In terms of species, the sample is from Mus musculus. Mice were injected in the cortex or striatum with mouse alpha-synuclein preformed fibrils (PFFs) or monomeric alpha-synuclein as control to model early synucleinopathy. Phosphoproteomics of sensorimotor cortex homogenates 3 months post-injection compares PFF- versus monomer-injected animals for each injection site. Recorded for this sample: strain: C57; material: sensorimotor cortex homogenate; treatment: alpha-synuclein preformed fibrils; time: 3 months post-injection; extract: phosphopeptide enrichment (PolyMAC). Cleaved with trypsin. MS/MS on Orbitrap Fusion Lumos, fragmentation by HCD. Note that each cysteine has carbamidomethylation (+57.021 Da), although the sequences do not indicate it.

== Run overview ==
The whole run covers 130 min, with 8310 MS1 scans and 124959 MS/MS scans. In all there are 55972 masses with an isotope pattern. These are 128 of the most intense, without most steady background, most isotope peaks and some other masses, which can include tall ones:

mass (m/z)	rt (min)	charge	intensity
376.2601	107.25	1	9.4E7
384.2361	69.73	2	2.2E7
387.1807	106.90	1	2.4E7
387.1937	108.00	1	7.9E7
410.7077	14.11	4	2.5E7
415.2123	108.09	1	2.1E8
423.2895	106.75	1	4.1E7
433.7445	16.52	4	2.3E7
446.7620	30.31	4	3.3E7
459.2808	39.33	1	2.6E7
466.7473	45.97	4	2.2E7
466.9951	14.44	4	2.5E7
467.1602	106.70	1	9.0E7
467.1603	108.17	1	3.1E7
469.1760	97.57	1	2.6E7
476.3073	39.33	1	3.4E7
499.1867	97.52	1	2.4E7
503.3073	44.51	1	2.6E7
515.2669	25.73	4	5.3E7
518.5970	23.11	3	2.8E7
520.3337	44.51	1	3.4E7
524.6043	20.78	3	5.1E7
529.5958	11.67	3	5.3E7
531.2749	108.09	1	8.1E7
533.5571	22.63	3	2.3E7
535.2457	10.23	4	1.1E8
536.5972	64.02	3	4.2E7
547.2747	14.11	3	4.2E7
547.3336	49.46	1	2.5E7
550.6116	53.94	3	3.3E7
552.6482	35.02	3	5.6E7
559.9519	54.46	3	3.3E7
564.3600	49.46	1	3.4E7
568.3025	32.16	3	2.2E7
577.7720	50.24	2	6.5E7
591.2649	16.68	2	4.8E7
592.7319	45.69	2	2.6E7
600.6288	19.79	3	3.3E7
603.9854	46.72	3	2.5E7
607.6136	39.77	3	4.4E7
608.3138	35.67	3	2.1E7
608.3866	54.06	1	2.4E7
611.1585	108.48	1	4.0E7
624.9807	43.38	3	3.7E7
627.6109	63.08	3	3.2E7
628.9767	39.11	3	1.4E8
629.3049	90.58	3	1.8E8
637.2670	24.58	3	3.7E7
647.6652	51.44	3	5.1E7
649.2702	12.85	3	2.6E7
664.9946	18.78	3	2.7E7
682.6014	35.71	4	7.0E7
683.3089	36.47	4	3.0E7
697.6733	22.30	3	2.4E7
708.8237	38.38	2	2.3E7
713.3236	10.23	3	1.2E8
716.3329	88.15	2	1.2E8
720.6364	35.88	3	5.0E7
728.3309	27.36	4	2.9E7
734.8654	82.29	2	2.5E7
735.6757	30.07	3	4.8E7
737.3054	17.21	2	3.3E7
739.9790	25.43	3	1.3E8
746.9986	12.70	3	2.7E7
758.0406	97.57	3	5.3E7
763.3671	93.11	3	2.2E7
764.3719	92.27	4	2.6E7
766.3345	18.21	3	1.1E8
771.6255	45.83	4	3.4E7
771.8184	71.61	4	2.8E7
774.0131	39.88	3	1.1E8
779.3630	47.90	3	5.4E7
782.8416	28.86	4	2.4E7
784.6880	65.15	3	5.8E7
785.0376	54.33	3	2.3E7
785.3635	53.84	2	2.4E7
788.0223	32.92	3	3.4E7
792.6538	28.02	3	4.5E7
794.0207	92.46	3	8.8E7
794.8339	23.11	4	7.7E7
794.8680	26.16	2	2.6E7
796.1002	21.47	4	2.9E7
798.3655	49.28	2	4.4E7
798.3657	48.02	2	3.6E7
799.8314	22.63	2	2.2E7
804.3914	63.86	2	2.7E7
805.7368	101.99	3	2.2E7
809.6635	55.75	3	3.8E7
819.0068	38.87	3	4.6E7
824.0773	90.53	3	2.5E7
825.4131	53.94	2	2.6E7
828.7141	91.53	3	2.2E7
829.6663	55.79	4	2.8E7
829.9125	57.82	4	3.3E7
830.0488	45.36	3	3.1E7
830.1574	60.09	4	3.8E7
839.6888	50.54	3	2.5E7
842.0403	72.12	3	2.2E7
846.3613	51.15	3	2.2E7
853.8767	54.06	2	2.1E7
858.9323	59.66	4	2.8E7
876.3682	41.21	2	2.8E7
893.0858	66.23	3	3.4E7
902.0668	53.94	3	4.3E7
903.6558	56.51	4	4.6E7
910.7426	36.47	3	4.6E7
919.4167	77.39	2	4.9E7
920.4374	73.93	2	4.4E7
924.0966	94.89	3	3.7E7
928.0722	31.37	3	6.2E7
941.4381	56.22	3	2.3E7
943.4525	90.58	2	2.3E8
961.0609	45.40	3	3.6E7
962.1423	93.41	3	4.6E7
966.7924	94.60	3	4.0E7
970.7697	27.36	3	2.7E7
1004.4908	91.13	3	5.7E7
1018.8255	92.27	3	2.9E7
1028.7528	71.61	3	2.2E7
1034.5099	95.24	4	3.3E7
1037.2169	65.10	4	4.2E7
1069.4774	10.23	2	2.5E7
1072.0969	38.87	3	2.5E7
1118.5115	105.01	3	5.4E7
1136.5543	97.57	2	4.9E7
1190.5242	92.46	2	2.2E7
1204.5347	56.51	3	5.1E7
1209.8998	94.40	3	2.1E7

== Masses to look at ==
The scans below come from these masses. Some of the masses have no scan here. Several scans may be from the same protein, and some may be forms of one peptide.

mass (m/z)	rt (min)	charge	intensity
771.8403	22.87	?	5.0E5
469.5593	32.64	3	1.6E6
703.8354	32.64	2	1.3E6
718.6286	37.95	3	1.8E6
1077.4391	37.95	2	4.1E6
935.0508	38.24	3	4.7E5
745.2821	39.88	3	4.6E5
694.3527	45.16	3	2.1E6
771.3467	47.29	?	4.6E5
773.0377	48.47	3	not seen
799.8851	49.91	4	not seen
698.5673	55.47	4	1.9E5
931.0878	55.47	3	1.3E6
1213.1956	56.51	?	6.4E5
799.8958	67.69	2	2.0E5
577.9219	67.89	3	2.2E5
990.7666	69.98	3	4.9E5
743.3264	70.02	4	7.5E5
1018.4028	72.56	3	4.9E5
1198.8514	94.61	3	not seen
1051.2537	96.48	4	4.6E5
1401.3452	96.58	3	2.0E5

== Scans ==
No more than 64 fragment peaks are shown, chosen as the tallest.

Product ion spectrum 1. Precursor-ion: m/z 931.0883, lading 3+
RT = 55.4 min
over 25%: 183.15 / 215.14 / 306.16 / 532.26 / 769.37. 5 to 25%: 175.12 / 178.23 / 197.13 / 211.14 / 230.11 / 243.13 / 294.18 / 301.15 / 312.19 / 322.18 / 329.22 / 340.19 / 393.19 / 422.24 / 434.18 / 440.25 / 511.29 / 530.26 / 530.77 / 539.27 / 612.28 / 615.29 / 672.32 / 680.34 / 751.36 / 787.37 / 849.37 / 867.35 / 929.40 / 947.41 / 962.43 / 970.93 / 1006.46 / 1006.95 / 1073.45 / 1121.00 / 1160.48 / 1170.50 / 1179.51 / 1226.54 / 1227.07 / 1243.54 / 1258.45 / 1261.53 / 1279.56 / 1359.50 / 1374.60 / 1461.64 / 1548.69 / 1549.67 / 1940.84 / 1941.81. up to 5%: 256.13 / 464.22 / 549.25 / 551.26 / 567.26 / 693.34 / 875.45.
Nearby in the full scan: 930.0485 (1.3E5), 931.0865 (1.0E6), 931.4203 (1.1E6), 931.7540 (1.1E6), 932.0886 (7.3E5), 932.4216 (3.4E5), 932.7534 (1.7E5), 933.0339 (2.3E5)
Leading candidate: ELPLTQAPSAHSSITSGSCPGT(+79.97)PEMR (almost certain, 99%)
Source protein: Protein TANC2 (Tanc2, A2A690)
Peak labels: 175.12 y1 | 306.16 y2 | 532.26 y4 | 867.35 y7 | 434.18 y7^2+ | 1258.45 y11 | 1359.50 y12 | 1941.81 y18 | 1226.54 y23^2+ | 243.13 b2 | 340.19 b3 | 1243.54 b24^2+ | 615.29 y5-H3PO4 | 672.32 y6-H3PO4 | 769.37 y7-H3PO4 | 929.40 y8-H3PO4 | 1073.45 y10-H3PO4 | 1160.48 y11-H3PO4 | 1261.53 y12-H3PO4 | 1374.60 y13-H3PO4 | 1461.64 y14-H3PO4 | 1548.69 y15-H3PO4 | 1940.84 y19-H3PO4 | 970.93 y19-H3PO4^2+ | 1006.46 y20-H3PO4^2+ | 1121.00 y22-H3PO4^2+ | 322.18 b3-H2O | 1170.50 b23-NH3^2+ | 215.14 a2 | 312.19 a3 | 183.15 int LP-CO | 211.14 int LP | 230.11 int TQ | 256.13 int APS | 301.15 int TQA | 440.25 int PLTQ | 511.29 int PLTQA | 567.26 int PSAHSS

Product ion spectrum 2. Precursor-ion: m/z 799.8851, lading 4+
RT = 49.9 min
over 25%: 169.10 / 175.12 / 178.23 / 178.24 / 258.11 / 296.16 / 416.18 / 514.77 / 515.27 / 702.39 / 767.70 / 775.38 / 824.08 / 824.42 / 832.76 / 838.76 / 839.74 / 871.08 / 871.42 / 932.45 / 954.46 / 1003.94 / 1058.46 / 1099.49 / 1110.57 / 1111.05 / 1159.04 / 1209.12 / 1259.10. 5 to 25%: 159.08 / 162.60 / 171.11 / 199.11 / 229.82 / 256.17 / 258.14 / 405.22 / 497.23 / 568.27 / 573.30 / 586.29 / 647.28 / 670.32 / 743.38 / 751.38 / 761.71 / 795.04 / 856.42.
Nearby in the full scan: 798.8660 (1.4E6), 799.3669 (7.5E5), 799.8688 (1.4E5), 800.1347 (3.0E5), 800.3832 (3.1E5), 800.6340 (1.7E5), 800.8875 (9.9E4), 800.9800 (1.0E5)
Leading candidate: GTQEVAPPT(+79.97)PLTPTSHTANTSPRPVSGMER (less likely, 20%); GTQEVAPPTPLT(+79.97)PTSHTANTSPRPVSGMER (less likely, 15%); GTQEVAPPTPLTPTSHTANTS(+79.97)PRPVSGMER (less likely, 15%); GTQEVAPPTPLTPTS(+79.97)HTANTSPRPVSGMER (less likely, 5%)
The peaks do not settle the modification site.
Source protein: Casein kinase I isoform delta (Csnk1d, Q9DC28), if the peptide is right
Peak labels (first sequence): 175.12 y1 | 775.38 y7 | 514.77 y9^2+ | 871.08 y24^3+ | 159.08 b2 | 416.18 b4 | 586.29 b6 | 1058.46 b10 | 954.46 y18-NH3^2+ | 497.23 b5-H2O | 568.27 b6-H2O | 515.27 y9^2+ isotope

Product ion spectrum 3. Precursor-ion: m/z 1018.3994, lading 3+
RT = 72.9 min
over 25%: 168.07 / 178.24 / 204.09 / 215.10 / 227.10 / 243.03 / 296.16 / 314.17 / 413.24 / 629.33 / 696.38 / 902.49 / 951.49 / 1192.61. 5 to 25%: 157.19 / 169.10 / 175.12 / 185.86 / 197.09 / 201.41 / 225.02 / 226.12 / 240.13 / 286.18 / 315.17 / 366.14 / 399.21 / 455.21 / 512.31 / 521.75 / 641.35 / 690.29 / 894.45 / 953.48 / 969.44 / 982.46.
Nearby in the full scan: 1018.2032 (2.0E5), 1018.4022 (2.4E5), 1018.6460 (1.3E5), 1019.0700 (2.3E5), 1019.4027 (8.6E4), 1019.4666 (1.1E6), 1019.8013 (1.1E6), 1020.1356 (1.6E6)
Leading candidate: no peptide assigned

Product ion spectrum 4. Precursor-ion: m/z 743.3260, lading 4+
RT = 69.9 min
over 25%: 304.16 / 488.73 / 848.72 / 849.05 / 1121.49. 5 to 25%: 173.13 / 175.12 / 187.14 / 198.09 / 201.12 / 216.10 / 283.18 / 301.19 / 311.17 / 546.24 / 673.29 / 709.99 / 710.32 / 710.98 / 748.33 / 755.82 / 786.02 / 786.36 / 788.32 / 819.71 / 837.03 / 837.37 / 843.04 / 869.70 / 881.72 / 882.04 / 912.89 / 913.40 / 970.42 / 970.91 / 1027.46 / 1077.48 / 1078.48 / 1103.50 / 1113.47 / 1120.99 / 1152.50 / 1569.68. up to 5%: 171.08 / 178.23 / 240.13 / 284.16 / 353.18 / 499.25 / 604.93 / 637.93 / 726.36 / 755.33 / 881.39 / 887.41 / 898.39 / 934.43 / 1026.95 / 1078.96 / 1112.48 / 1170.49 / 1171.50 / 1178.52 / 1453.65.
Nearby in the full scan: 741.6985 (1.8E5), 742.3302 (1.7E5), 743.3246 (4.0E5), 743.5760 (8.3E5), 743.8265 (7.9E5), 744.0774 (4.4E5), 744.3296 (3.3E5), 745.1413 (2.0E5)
Leading candidate: AGSISTLDS(+79.97)LDFARYSDDGNRETDER (about even, 40%); AGSISTLDSLDFARYS(+79.97)DDGNRETDER (less likely, 25%); AGSISTLDSLDFARY(+79.97)SDDGNRETDER (less likely, 10%); AGSIS(+79.97)TLDSLDFARYSDDGNRETDER (less likely, 10%)
The peaks do not settle the modification site.
Source protein: RAB11-binding protein RELCH (Relch, Q148V7)
Peak labels (first sequence): 175.12 y1 | 304.16 y2 | 488.73 y8^2+ | 546.24 y9^2+ | 1113.47 y18^2+ | 216.10 b3 | 1178.52 y20-H3PO4^2+ | 198.09 b3-H2O | 311.17 b4-H2O | 499.25 b6-H2O | 1152.50 b21-H2O^2+

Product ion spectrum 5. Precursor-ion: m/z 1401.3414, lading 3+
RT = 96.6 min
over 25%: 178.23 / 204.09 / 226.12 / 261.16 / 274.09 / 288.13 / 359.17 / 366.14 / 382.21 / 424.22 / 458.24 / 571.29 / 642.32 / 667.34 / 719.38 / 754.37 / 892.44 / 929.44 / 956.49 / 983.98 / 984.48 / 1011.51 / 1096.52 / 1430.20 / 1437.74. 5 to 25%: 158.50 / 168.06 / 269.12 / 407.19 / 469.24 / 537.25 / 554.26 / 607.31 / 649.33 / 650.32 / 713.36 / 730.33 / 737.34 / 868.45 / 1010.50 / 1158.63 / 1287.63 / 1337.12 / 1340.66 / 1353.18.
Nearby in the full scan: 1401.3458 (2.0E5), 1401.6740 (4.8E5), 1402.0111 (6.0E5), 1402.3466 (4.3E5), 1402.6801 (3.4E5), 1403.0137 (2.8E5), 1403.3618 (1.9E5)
Leading candidate: TWAVSSVDTVLSPTSPGNLPQPESFS(+79.97)PPSSISNIAFYNK (about even, 50%); TWAVSSVDTVLSPTSPGNLPQPES(+79.97)FSPPSSISNIAFYNK (less likely, 20%); TWAVSSVDTVLS(+79.97)PTSPGNLPQPESFSPPSSISNIAFYNK (less likely, 10%)
The peaks do not settle the modification site.
Source protein: Protein TANC2 (Tanc2, A2A690), if the peptide is right
Peak labels (first sequence): 261.16 y2 | 424.22 y3 | 571.29 y4 | 642.32 y5 | 956.49 y8 | 1437.74 y13 | 719.38 y13^2+ | 288.13 b2 | 359.17 b3 | 458.24 b4 | 407.19 y3-NH3 | 554.26 y4-NH3 | 983.98 y18-H3PO4^2+ | 1096.52 y20-H3PO4^2+ | 713.36 b7-H2O | 929.44 b9-H2O | 226.12 int PQ | 269.12 int PGN | 382.21 int PGNL | 984.48 y18-H3PO4^2+ isotope

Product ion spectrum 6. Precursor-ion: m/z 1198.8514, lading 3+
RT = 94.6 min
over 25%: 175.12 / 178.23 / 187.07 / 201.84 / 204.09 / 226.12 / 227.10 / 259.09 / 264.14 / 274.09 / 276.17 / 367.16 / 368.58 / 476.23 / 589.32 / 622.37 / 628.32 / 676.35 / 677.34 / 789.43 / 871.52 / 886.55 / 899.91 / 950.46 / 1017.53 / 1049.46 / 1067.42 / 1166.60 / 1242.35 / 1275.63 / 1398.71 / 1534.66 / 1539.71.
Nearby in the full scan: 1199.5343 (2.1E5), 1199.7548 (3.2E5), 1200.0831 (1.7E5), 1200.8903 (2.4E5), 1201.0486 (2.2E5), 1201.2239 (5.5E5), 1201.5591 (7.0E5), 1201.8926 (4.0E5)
Leading candidate: GPENPQVEVLS(+79.97)EEEGEEEEEEEDILSLAEEK (about even, 60%)
Source protein: Ubiquitin carboxyl-terminal hydrolase 34 (Usp34, Q6ZQ93), if the peptide is right
Peak labels: 476.23 y4 | 589.32 y5 | 676.35 y6 | 789.43 y7 | 1017.53 y9 | 1275.63 y11 | 950.46 b9

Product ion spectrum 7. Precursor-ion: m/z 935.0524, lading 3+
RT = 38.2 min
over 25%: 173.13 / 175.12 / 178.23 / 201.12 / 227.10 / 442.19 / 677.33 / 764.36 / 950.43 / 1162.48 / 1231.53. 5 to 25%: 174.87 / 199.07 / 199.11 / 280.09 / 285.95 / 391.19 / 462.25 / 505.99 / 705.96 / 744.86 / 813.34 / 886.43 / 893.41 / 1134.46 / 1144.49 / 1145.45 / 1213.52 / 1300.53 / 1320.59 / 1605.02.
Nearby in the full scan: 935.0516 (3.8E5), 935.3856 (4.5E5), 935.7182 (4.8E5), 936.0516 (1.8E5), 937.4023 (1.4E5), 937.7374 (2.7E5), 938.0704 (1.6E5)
Leading candidate: SLEPESQQSSAENSPS(+79.97)DGESSQTWR (highly likely, 85%)
Source protein: Protein HID1 (Hid1, Q8R1F6)
Peak labels: 175.12 y1 | 462.25 y3 | 677.33 y5 | 764.36 y6 | 893.41 y7 | 950.43 y8 | 201.12 b2 | 1231.53 y11-H3PO4 | 173.13 a2 | 199.11 int EP-CO | 227.10 int EP | 442.19 int PESQ

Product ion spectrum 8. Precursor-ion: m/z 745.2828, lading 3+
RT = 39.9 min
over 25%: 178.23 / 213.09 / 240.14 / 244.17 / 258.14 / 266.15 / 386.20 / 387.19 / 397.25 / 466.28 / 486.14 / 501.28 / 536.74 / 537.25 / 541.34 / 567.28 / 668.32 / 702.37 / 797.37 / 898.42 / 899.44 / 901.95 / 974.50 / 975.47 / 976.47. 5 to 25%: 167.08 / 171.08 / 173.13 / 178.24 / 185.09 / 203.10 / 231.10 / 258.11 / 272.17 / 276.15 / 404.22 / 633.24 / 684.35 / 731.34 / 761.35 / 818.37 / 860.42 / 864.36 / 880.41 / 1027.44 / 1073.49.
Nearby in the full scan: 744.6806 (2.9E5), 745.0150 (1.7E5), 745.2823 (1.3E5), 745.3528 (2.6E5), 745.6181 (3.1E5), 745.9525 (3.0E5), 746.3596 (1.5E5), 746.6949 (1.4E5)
Leading candidate: LTS(+79.97)IGS(+79.97)DEDEETETYQEK (about even, 40%); LT(+79.97)SIGS(+79.97)DEDEETETYQEK (less likely, 35%); LT(+79.97)S(+79.97)IGSDEDEETETYQEK (less likely, 15%)
The peaks do not settle the modification site.
Source protein: Solute carrier family 12 member 6 (Slc12a6, Q924N4)
Peak labels (first sequence): 276.15 y2 | 404.22 y3 | 567.28 y4 | 668.32 y5 | 797.37 y6 | 898.42 y7 | 258.14 y2-H2O | 386.20 y3-H2O | 387.19 y3-NH3 | 880.41 y7-H2O | 397.25 b4-H3PO4

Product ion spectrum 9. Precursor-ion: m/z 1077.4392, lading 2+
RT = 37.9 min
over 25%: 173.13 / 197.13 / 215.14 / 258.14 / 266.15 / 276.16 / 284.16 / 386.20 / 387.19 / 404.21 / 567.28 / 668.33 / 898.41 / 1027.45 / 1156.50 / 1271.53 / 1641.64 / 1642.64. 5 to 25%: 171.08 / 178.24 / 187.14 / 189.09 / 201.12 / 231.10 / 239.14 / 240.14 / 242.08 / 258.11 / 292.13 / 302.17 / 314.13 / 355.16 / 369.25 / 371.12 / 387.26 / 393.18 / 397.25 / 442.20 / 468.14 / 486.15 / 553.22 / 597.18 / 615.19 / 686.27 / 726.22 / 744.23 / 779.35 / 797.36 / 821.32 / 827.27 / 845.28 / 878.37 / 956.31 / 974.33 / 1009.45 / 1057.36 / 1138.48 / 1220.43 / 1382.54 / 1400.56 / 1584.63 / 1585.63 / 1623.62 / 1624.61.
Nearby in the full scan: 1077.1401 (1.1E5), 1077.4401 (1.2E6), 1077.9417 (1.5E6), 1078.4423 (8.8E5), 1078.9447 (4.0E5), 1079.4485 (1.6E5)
Leading candidate: LTSIGS(+79.97)DEDEETETYQEK (almost certain, 99%)
Source protein: Solute carrier family 12 member 6 (Slc12a6, Q924N4)
Peak labels: 276.16 y2 | 404.21 y3 | 567.28 y4 | 668.33 y5 | 797.36 y6 | 898.41 y7 | 1027.45 y8 | 1156.50 y9 | 1271.53 y10 | 1400.56 y11 | 215.14 b2 | 302.17 b3 | 258.14 y2-H2O | 386.20 y3-H2O | 387.19 y3-NH3 | 779.35 y6-H2O | 1009.45 y8-H2O | 1138.48 y9-H2O | 1382.54 y11-H2O | 1584.63 y13-H3PO4 | 1641.64 y14-H3PO4 | 821.32 y14-H3PO4^2+ | 197.13 b2-H2O | 284.16 b3-H2O | 397.25 b4-H2O | 187.14 a2 | 171.08 int TS-H2O | 173.13 int SI-CO | 189.09 int TS | 201.12 int SI | 231.10 int ET | 258.11 int QE | 292.13 int YQ | 393.18 int TYQ | 1585.63 y13-H3PO4 isotope | 1642.64 y14-H3PO4 isotope

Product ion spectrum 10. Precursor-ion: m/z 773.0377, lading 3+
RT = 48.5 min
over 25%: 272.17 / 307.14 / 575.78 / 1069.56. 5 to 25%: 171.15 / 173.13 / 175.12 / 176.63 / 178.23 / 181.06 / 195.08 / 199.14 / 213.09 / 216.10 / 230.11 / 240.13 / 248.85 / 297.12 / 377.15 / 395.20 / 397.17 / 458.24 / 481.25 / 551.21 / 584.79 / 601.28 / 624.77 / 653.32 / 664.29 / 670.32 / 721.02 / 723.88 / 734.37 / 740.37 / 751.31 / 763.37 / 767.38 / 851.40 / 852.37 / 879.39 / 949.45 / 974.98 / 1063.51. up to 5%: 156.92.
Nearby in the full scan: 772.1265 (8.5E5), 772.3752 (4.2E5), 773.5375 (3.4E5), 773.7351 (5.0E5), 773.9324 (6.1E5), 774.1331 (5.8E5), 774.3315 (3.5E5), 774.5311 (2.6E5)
Leading candidate: RSEGALQVLDPGSRT(+79.97)PDGEPR (about even, 60%); RSEGALQVLDPGS(+79.97)RTPDGEPR (less likely, 30%)
The peaks do not settle the modification site.
Source protein: KN motif and ankyrin repeat domain-containing protein 3 (Kank3, Q9Z1P7)
Peak labels (first sequence): 175.12 y1 | 272.17 y2 | 458.24 y4 | 670.32 y6 | 624.77 y11^2+ | 1069.56 b10 | 575.78 y11-H3PO4^2+ | 740.37 p-H3PO4^3+ | 213.09 int DP

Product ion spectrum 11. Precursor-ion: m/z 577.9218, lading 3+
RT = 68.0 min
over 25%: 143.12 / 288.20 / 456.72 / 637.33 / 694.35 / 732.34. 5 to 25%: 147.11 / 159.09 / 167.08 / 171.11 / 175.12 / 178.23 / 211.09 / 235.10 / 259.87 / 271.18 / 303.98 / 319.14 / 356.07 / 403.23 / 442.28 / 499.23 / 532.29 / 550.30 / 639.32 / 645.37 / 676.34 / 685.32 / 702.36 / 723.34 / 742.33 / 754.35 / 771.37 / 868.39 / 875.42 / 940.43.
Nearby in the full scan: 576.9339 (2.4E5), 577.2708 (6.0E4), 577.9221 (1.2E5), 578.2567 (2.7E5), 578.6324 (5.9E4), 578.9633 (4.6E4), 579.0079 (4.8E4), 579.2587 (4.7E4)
Leading candidate: GLERNDS(+79.97)WGSFDLR (almost certain, 99%)
Source protein: FMR1-interacting protein NUFIP2 (Nufip2, Q5F2E7)
Peak labels: 175.12 y1 | 288.20 y2 | 403.23 y3 | 550.30 y4 | 637.33 y5 | 694.35 y6 | 171.11 b2 | 685.32 b6 | 271.18 y2-NH3 | 532.29 y4-H2O | 676.34 y6-H2O | 732.34 y12-H3PO4^2+ | 754.35 b7-H3PO4 | 940.43 b8-H3PO4 | 499.23 b9-H3PO4^2+ | 143.12 a2 | 159.09 immonium W

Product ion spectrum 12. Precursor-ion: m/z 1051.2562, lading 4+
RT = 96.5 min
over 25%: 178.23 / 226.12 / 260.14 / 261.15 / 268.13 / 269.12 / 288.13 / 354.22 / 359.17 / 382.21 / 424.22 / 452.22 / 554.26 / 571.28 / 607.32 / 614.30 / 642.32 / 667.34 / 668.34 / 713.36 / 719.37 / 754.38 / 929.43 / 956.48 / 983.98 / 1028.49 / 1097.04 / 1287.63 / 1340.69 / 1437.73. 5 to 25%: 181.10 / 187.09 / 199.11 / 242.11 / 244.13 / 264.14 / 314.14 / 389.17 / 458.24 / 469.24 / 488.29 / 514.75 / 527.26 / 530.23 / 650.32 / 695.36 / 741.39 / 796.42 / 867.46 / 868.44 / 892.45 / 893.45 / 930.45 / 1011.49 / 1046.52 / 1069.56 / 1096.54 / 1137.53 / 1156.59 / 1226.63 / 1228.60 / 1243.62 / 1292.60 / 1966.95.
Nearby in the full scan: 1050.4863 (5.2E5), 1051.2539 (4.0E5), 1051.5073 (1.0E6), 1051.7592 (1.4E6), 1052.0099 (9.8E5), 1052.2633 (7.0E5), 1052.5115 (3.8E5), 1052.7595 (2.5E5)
Leading candidate: TWAVSSVDTVLSPTSPGNLPQPESFS(+79.97)PPSSISNIAFYNK (about even, 45%); TWAVSSVDTVLSPTSPGNLPQPES(+79.97)FSPPSSISNIAFYNK (less likely, 25%); TWAVS(+79.97)SVDTVLSPTSPGNLPQPESFSPPSSISNIAFYNK (less likely, 5%)
The peaks do not settle the modification site.
Source protein: Protein TANC2 (Tanc2, A2A690), if the peptide is right
Peak labels (first sequence): 261.15 y2 | 424.22 y3 | 571.28 y4 | 642.32 y5 | 956.48 y8 | 1069.56 y9 | 1156.59 y10 | 1243.62 y11 | 1340.69 y12 | 1437.73 y13 | 719.37 y13^2+ | 288.13 b2 | 359.17 b3 | 458.24 b4 | 1046.52 b10 | 244.13 y2-NH3 | 554.26 y4-NH3 | 1966.95 y18-H3PO4 | 983.98 y18-H3PO4^2+ | 1096.54 y20-H3PO4^2+ | 527.26 b5-H2O | 614.30 b6-H2O | 713.36 b7-H2O | 929.43 b9-H2O | 1028.49 b10-H2O | 1228.60 b12-H2O | 260.14 a2 | 181.10 int PT-H2O | 199.11 int PT | 226.12 int PQ | 242.11 int SPG | 269.12 int PGN | 314.14 int PES | 382.21 int PGNL | 452.22 int PQPE | 607.32 int PGNLPQ | 1097.04 y20-H3PO4^2+ isotope

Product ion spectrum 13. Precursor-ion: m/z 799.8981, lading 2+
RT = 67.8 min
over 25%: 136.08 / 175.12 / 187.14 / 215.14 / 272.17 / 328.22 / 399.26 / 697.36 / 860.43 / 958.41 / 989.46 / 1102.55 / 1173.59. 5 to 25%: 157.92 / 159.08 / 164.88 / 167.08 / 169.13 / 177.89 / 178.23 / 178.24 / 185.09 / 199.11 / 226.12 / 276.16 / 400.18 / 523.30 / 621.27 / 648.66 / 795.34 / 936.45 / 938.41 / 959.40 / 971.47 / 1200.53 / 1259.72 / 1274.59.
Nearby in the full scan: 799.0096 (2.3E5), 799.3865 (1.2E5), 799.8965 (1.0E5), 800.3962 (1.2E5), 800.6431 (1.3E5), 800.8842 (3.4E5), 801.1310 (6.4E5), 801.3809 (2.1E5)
Leading candidate: TILALEYSSPAT(+79.97)PR (almost certain, 98%)
Source protein: XK-related protein 7 (Xkr7, Q5GH64)
Peak labels: 175.12 y1 | 272.17 y2 | 621.27 y5 | 795.34 y7 | 958.41 y8 | 1200.53 y10 | 215.14 b2 | 328.22 b3 | 399.26 b4 | 523.30 y5-H3PO4 | 697.36 y7-H3PO4 | 860.43 y8-H3PO4 | 989.46 y9-H3PO4 | 1102.55 y10-H3PO4 | 1173.59 y11-H3PO4 | 187.14 a2 | 167.08 int SP-H2O | 185.09 int SP | 136.08 immonium Y

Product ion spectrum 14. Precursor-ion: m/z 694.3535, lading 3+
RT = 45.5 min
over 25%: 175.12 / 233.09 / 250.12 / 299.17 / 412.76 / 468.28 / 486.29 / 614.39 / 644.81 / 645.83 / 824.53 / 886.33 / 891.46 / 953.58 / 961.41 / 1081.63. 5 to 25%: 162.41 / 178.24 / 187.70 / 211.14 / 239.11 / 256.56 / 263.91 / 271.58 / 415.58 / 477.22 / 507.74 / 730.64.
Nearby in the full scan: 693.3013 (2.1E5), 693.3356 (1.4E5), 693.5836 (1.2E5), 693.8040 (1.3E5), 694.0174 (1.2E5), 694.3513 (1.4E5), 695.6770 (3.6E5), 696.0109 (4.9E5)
Leading candidate: NYKSS(+79.97)PEIQEPIKPLEK picked at isotope +1 (less likely, 35%); NY(+79.97)KSSPEIQEPIKPLEK picked at isotope +1 (less likely, 35%); NYKS(+79.97)SPEIQEPIKPLEK picked at isotope +1 (less likely, 15%)
The peaks do not settle the modification site.
Source protein: RAB11-binding protein RELCH (Relch, Q148V7)
Peak labels (first sequence): 486.29 y4 | 614.39 y5 | 824.53 y7 | 412.76 y7^2+ | 953.58 y8 | 1081.63 y9 | 886.33 b7 | 468.28 y4-H2O | 250.12 a2 | 211.14 int PI

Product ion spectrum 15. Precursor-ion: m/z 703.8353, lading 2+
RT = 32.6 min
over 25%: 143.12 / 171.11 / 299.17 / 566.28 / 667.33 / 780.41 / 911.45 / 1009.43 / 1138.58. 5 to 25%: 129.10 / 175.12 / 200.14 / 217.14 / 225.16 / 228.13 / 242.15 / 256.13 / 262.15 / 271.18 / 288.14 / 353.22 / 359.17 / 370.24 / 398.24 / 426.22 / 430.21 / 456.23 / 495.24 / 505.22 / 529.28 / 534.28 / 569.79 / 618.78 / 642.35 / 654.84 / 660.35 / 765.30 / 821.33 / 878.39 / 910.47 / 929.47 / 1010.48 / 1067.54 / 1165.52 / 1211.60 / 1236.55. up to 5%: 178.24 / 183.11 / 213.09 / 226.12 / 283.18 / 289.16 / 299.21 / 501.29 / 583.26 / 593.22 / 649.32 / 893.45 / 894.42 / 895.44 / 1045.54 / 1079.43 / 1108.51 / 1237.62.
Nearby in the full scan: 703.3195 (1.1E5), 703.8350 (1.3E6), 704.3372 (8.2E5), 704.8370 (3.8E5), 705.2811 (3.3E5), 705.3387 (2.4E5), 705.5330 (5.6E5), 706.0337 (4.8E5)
Leading candidate: AVAGVMITAS(+79.97)HNR (almost certain, 99%)
Source protein: Glucose 1,6-bisphosphate synthase (Pgm2l1, Q8CAA7)
Peak labels: 175.12 y1 | 289.16 y2 | 426.22 y3 | 593.22 y4 | 765.30 y6 | 878.39 y7 | 1009.43 y8 | 505.22 y8^2+ | 1108.51 y9 | 1165.52 y10 | 583.26 y10^2+ | 1236.55 y11 | 618.78 y11^2+ | 171.11 b2 | 242.15 b3 | 299.17 b4 | 398.24 b5 | 529.28 b6 | 495.24 y4-H3PO4 | 566.28 y5-H3PO4 | 667.33 y6-H3PO4 | 780.41 y7-H3PO4 | 911.45 y8-H3PO4 | 456.23 y8-H3PO4^2+ | 1067.54 y10-H3PO4 | 534.28 y10-H3PO4^2+ | 1138.58 y11-H3PO4 | 569.79 y11-H3PO4^2+ | 143.12 a2 | 271.18 a4 | 370.24 a5 | 501.29 a6 | 654.84 p-H3PO4^2+ | 228.13 int VAG | 288.14 int GVM | 359.17 int AGVM

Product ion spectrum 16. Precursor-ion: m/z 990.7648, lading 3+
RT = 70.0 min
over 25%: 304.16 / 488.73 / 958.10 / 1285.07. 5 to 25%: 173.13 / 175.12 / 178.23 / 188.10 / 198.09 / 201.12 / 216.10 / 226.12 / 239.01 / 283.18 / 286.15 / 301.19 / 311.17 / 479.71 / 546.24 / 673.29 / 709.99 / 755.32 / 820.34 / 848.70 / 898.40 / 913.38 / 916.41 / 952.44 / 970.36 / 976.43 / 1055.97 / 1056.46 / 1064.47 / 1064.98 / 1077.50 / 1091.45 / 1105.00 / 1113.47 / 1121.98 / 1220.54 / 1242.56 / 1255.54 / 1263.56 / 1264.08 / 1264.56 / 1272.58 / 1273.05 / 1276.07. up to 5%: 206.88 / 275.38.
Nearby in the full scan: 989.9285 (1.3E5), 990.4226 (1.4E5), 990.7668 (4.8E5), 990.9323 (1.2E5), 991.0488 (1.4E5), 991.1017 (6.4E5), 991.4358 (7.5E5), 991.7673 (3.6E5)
Leading candidate: AGSISTLDS(+79.97)LDFARYSDDGNRETDER (about even, 50%); AGSISTLDSLDFARYS(+79.97)DDGNRETDER (about even, 40%)
The peaks do not settle the modification site.
Source protein: RAB11-binding protein RELCH (Relch, Q148V7)
Peak labels (first sequence): 175.12 y1 | 304.16 y2 | 976.43 y8 | 488.73 y8^2+ | 546.24 y9^2+ | 1113.47 y18^2+ | 216.10 b3 | 286.15 y2-H2O | 1064.47 y18-H3PO4^2+ | 1121.98 y19-H3PO4^2+ | 1272.58 y22-H3PO4^2+ | 198.09 b3-H2O | 311.17 b4-H2O | 1285.07 b24-H3PO4^2+ | 188.10 a3 | 958.10 p-H3PO4^3+ | 173.13 int SI-CO | 201.12 int SI

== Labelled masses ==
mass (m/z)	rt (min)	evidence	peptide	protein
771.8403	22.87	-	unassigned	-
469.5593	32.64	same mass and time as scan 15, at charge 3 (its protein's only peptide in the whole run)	AVAGVMITAS(+79.97)HNR	Pgm2l1 (rests on one peptide)
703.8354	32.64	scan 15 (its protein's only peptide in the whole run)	AVAGVMITAS(+79.97)HNR	Pgm2l1 (rests on one peptide)
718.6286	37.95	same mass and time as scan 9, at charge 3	LTSIGS(+79.97)DEDEETETYQEK	Slc12a6
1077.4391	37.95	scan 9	LTSIGS(+79.97)DEDEETETYQEK	Slc12a6
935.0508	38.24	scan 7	SLEPESQQSSAENSPS(+79.97)DGESSQTWR	Hid1
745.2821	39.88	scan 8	LTS(+79.97)IGS(+79.97)DEDEETETYQEK (site uncertain)	Slc12a6
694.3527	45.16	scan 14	NYKSS(+79.97)PEIQEPIKPLEK picked at isotope +1 (site uncertain)	Relch
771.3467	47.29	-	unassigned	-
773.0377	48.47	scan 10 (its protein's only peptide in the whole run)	RSEGALQVLDPGSRT(+79.97)PDGEPR (site uncertain)	Kank3 (rests on one peptide)
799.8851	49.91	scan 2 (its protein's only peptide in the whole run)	GTQEVAPPT(+79.97)PLTPTSHTANTSPRPVSGMER (only a guess)	Csnk1d, if the peptide is right (rests on one peptide)
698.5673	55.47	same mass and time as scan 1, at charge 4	ELPLTQAPSAHSSITSGSCPGT(+79.97)PEMR	Tanc2
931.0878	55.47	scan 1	ELPLTQAPSAHSSITSGSCPGT(+79.97)PEMR	Tanc2
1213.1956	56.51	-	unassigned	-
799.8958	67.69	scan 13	TILALEYSSPAT(+79.97)PR	Xkr7
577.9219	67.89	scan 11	GLERNDS(+79.97)WGSFDLR	Nufip2
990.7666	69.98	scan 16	AGSISTLDS(+79.97)LDFARYSDDGNRETDER (site uncertain)	Relch
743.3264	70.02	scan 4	AGSISTLDS(+79.97)LDFARYSDDGNRETDER (site uncertain)	Relch
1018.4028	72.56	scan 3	unassigned	-
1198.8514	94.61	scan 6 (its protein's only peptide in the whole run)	GPENPQVEVLS(+79.97)EEEGEEEEEEEDILSLAEEK (uncertain)	Usp34, if the peptide is right (rests on one peptide)
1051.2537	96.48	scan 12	TWAVSSVDTVLSPTSPGNLPQPESFS(+79.97)PPSSISNIAFYNK (only a guess)	Tanc2, if the peptide is right
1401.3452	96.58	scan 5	TWAVSSVDTVLSPTSPGNLPQPESFS(+79.97)PPSSISNIAFYNK (only a guess)	Tanc2, if the peptide is right

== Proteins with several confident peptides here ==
- Scans 4, 14 and 16: 2 peptides of RAB11-binding protein RELCH (Relch, Q148V7). These scans cover residues 178-203 and 240-256 of its 1216 residues.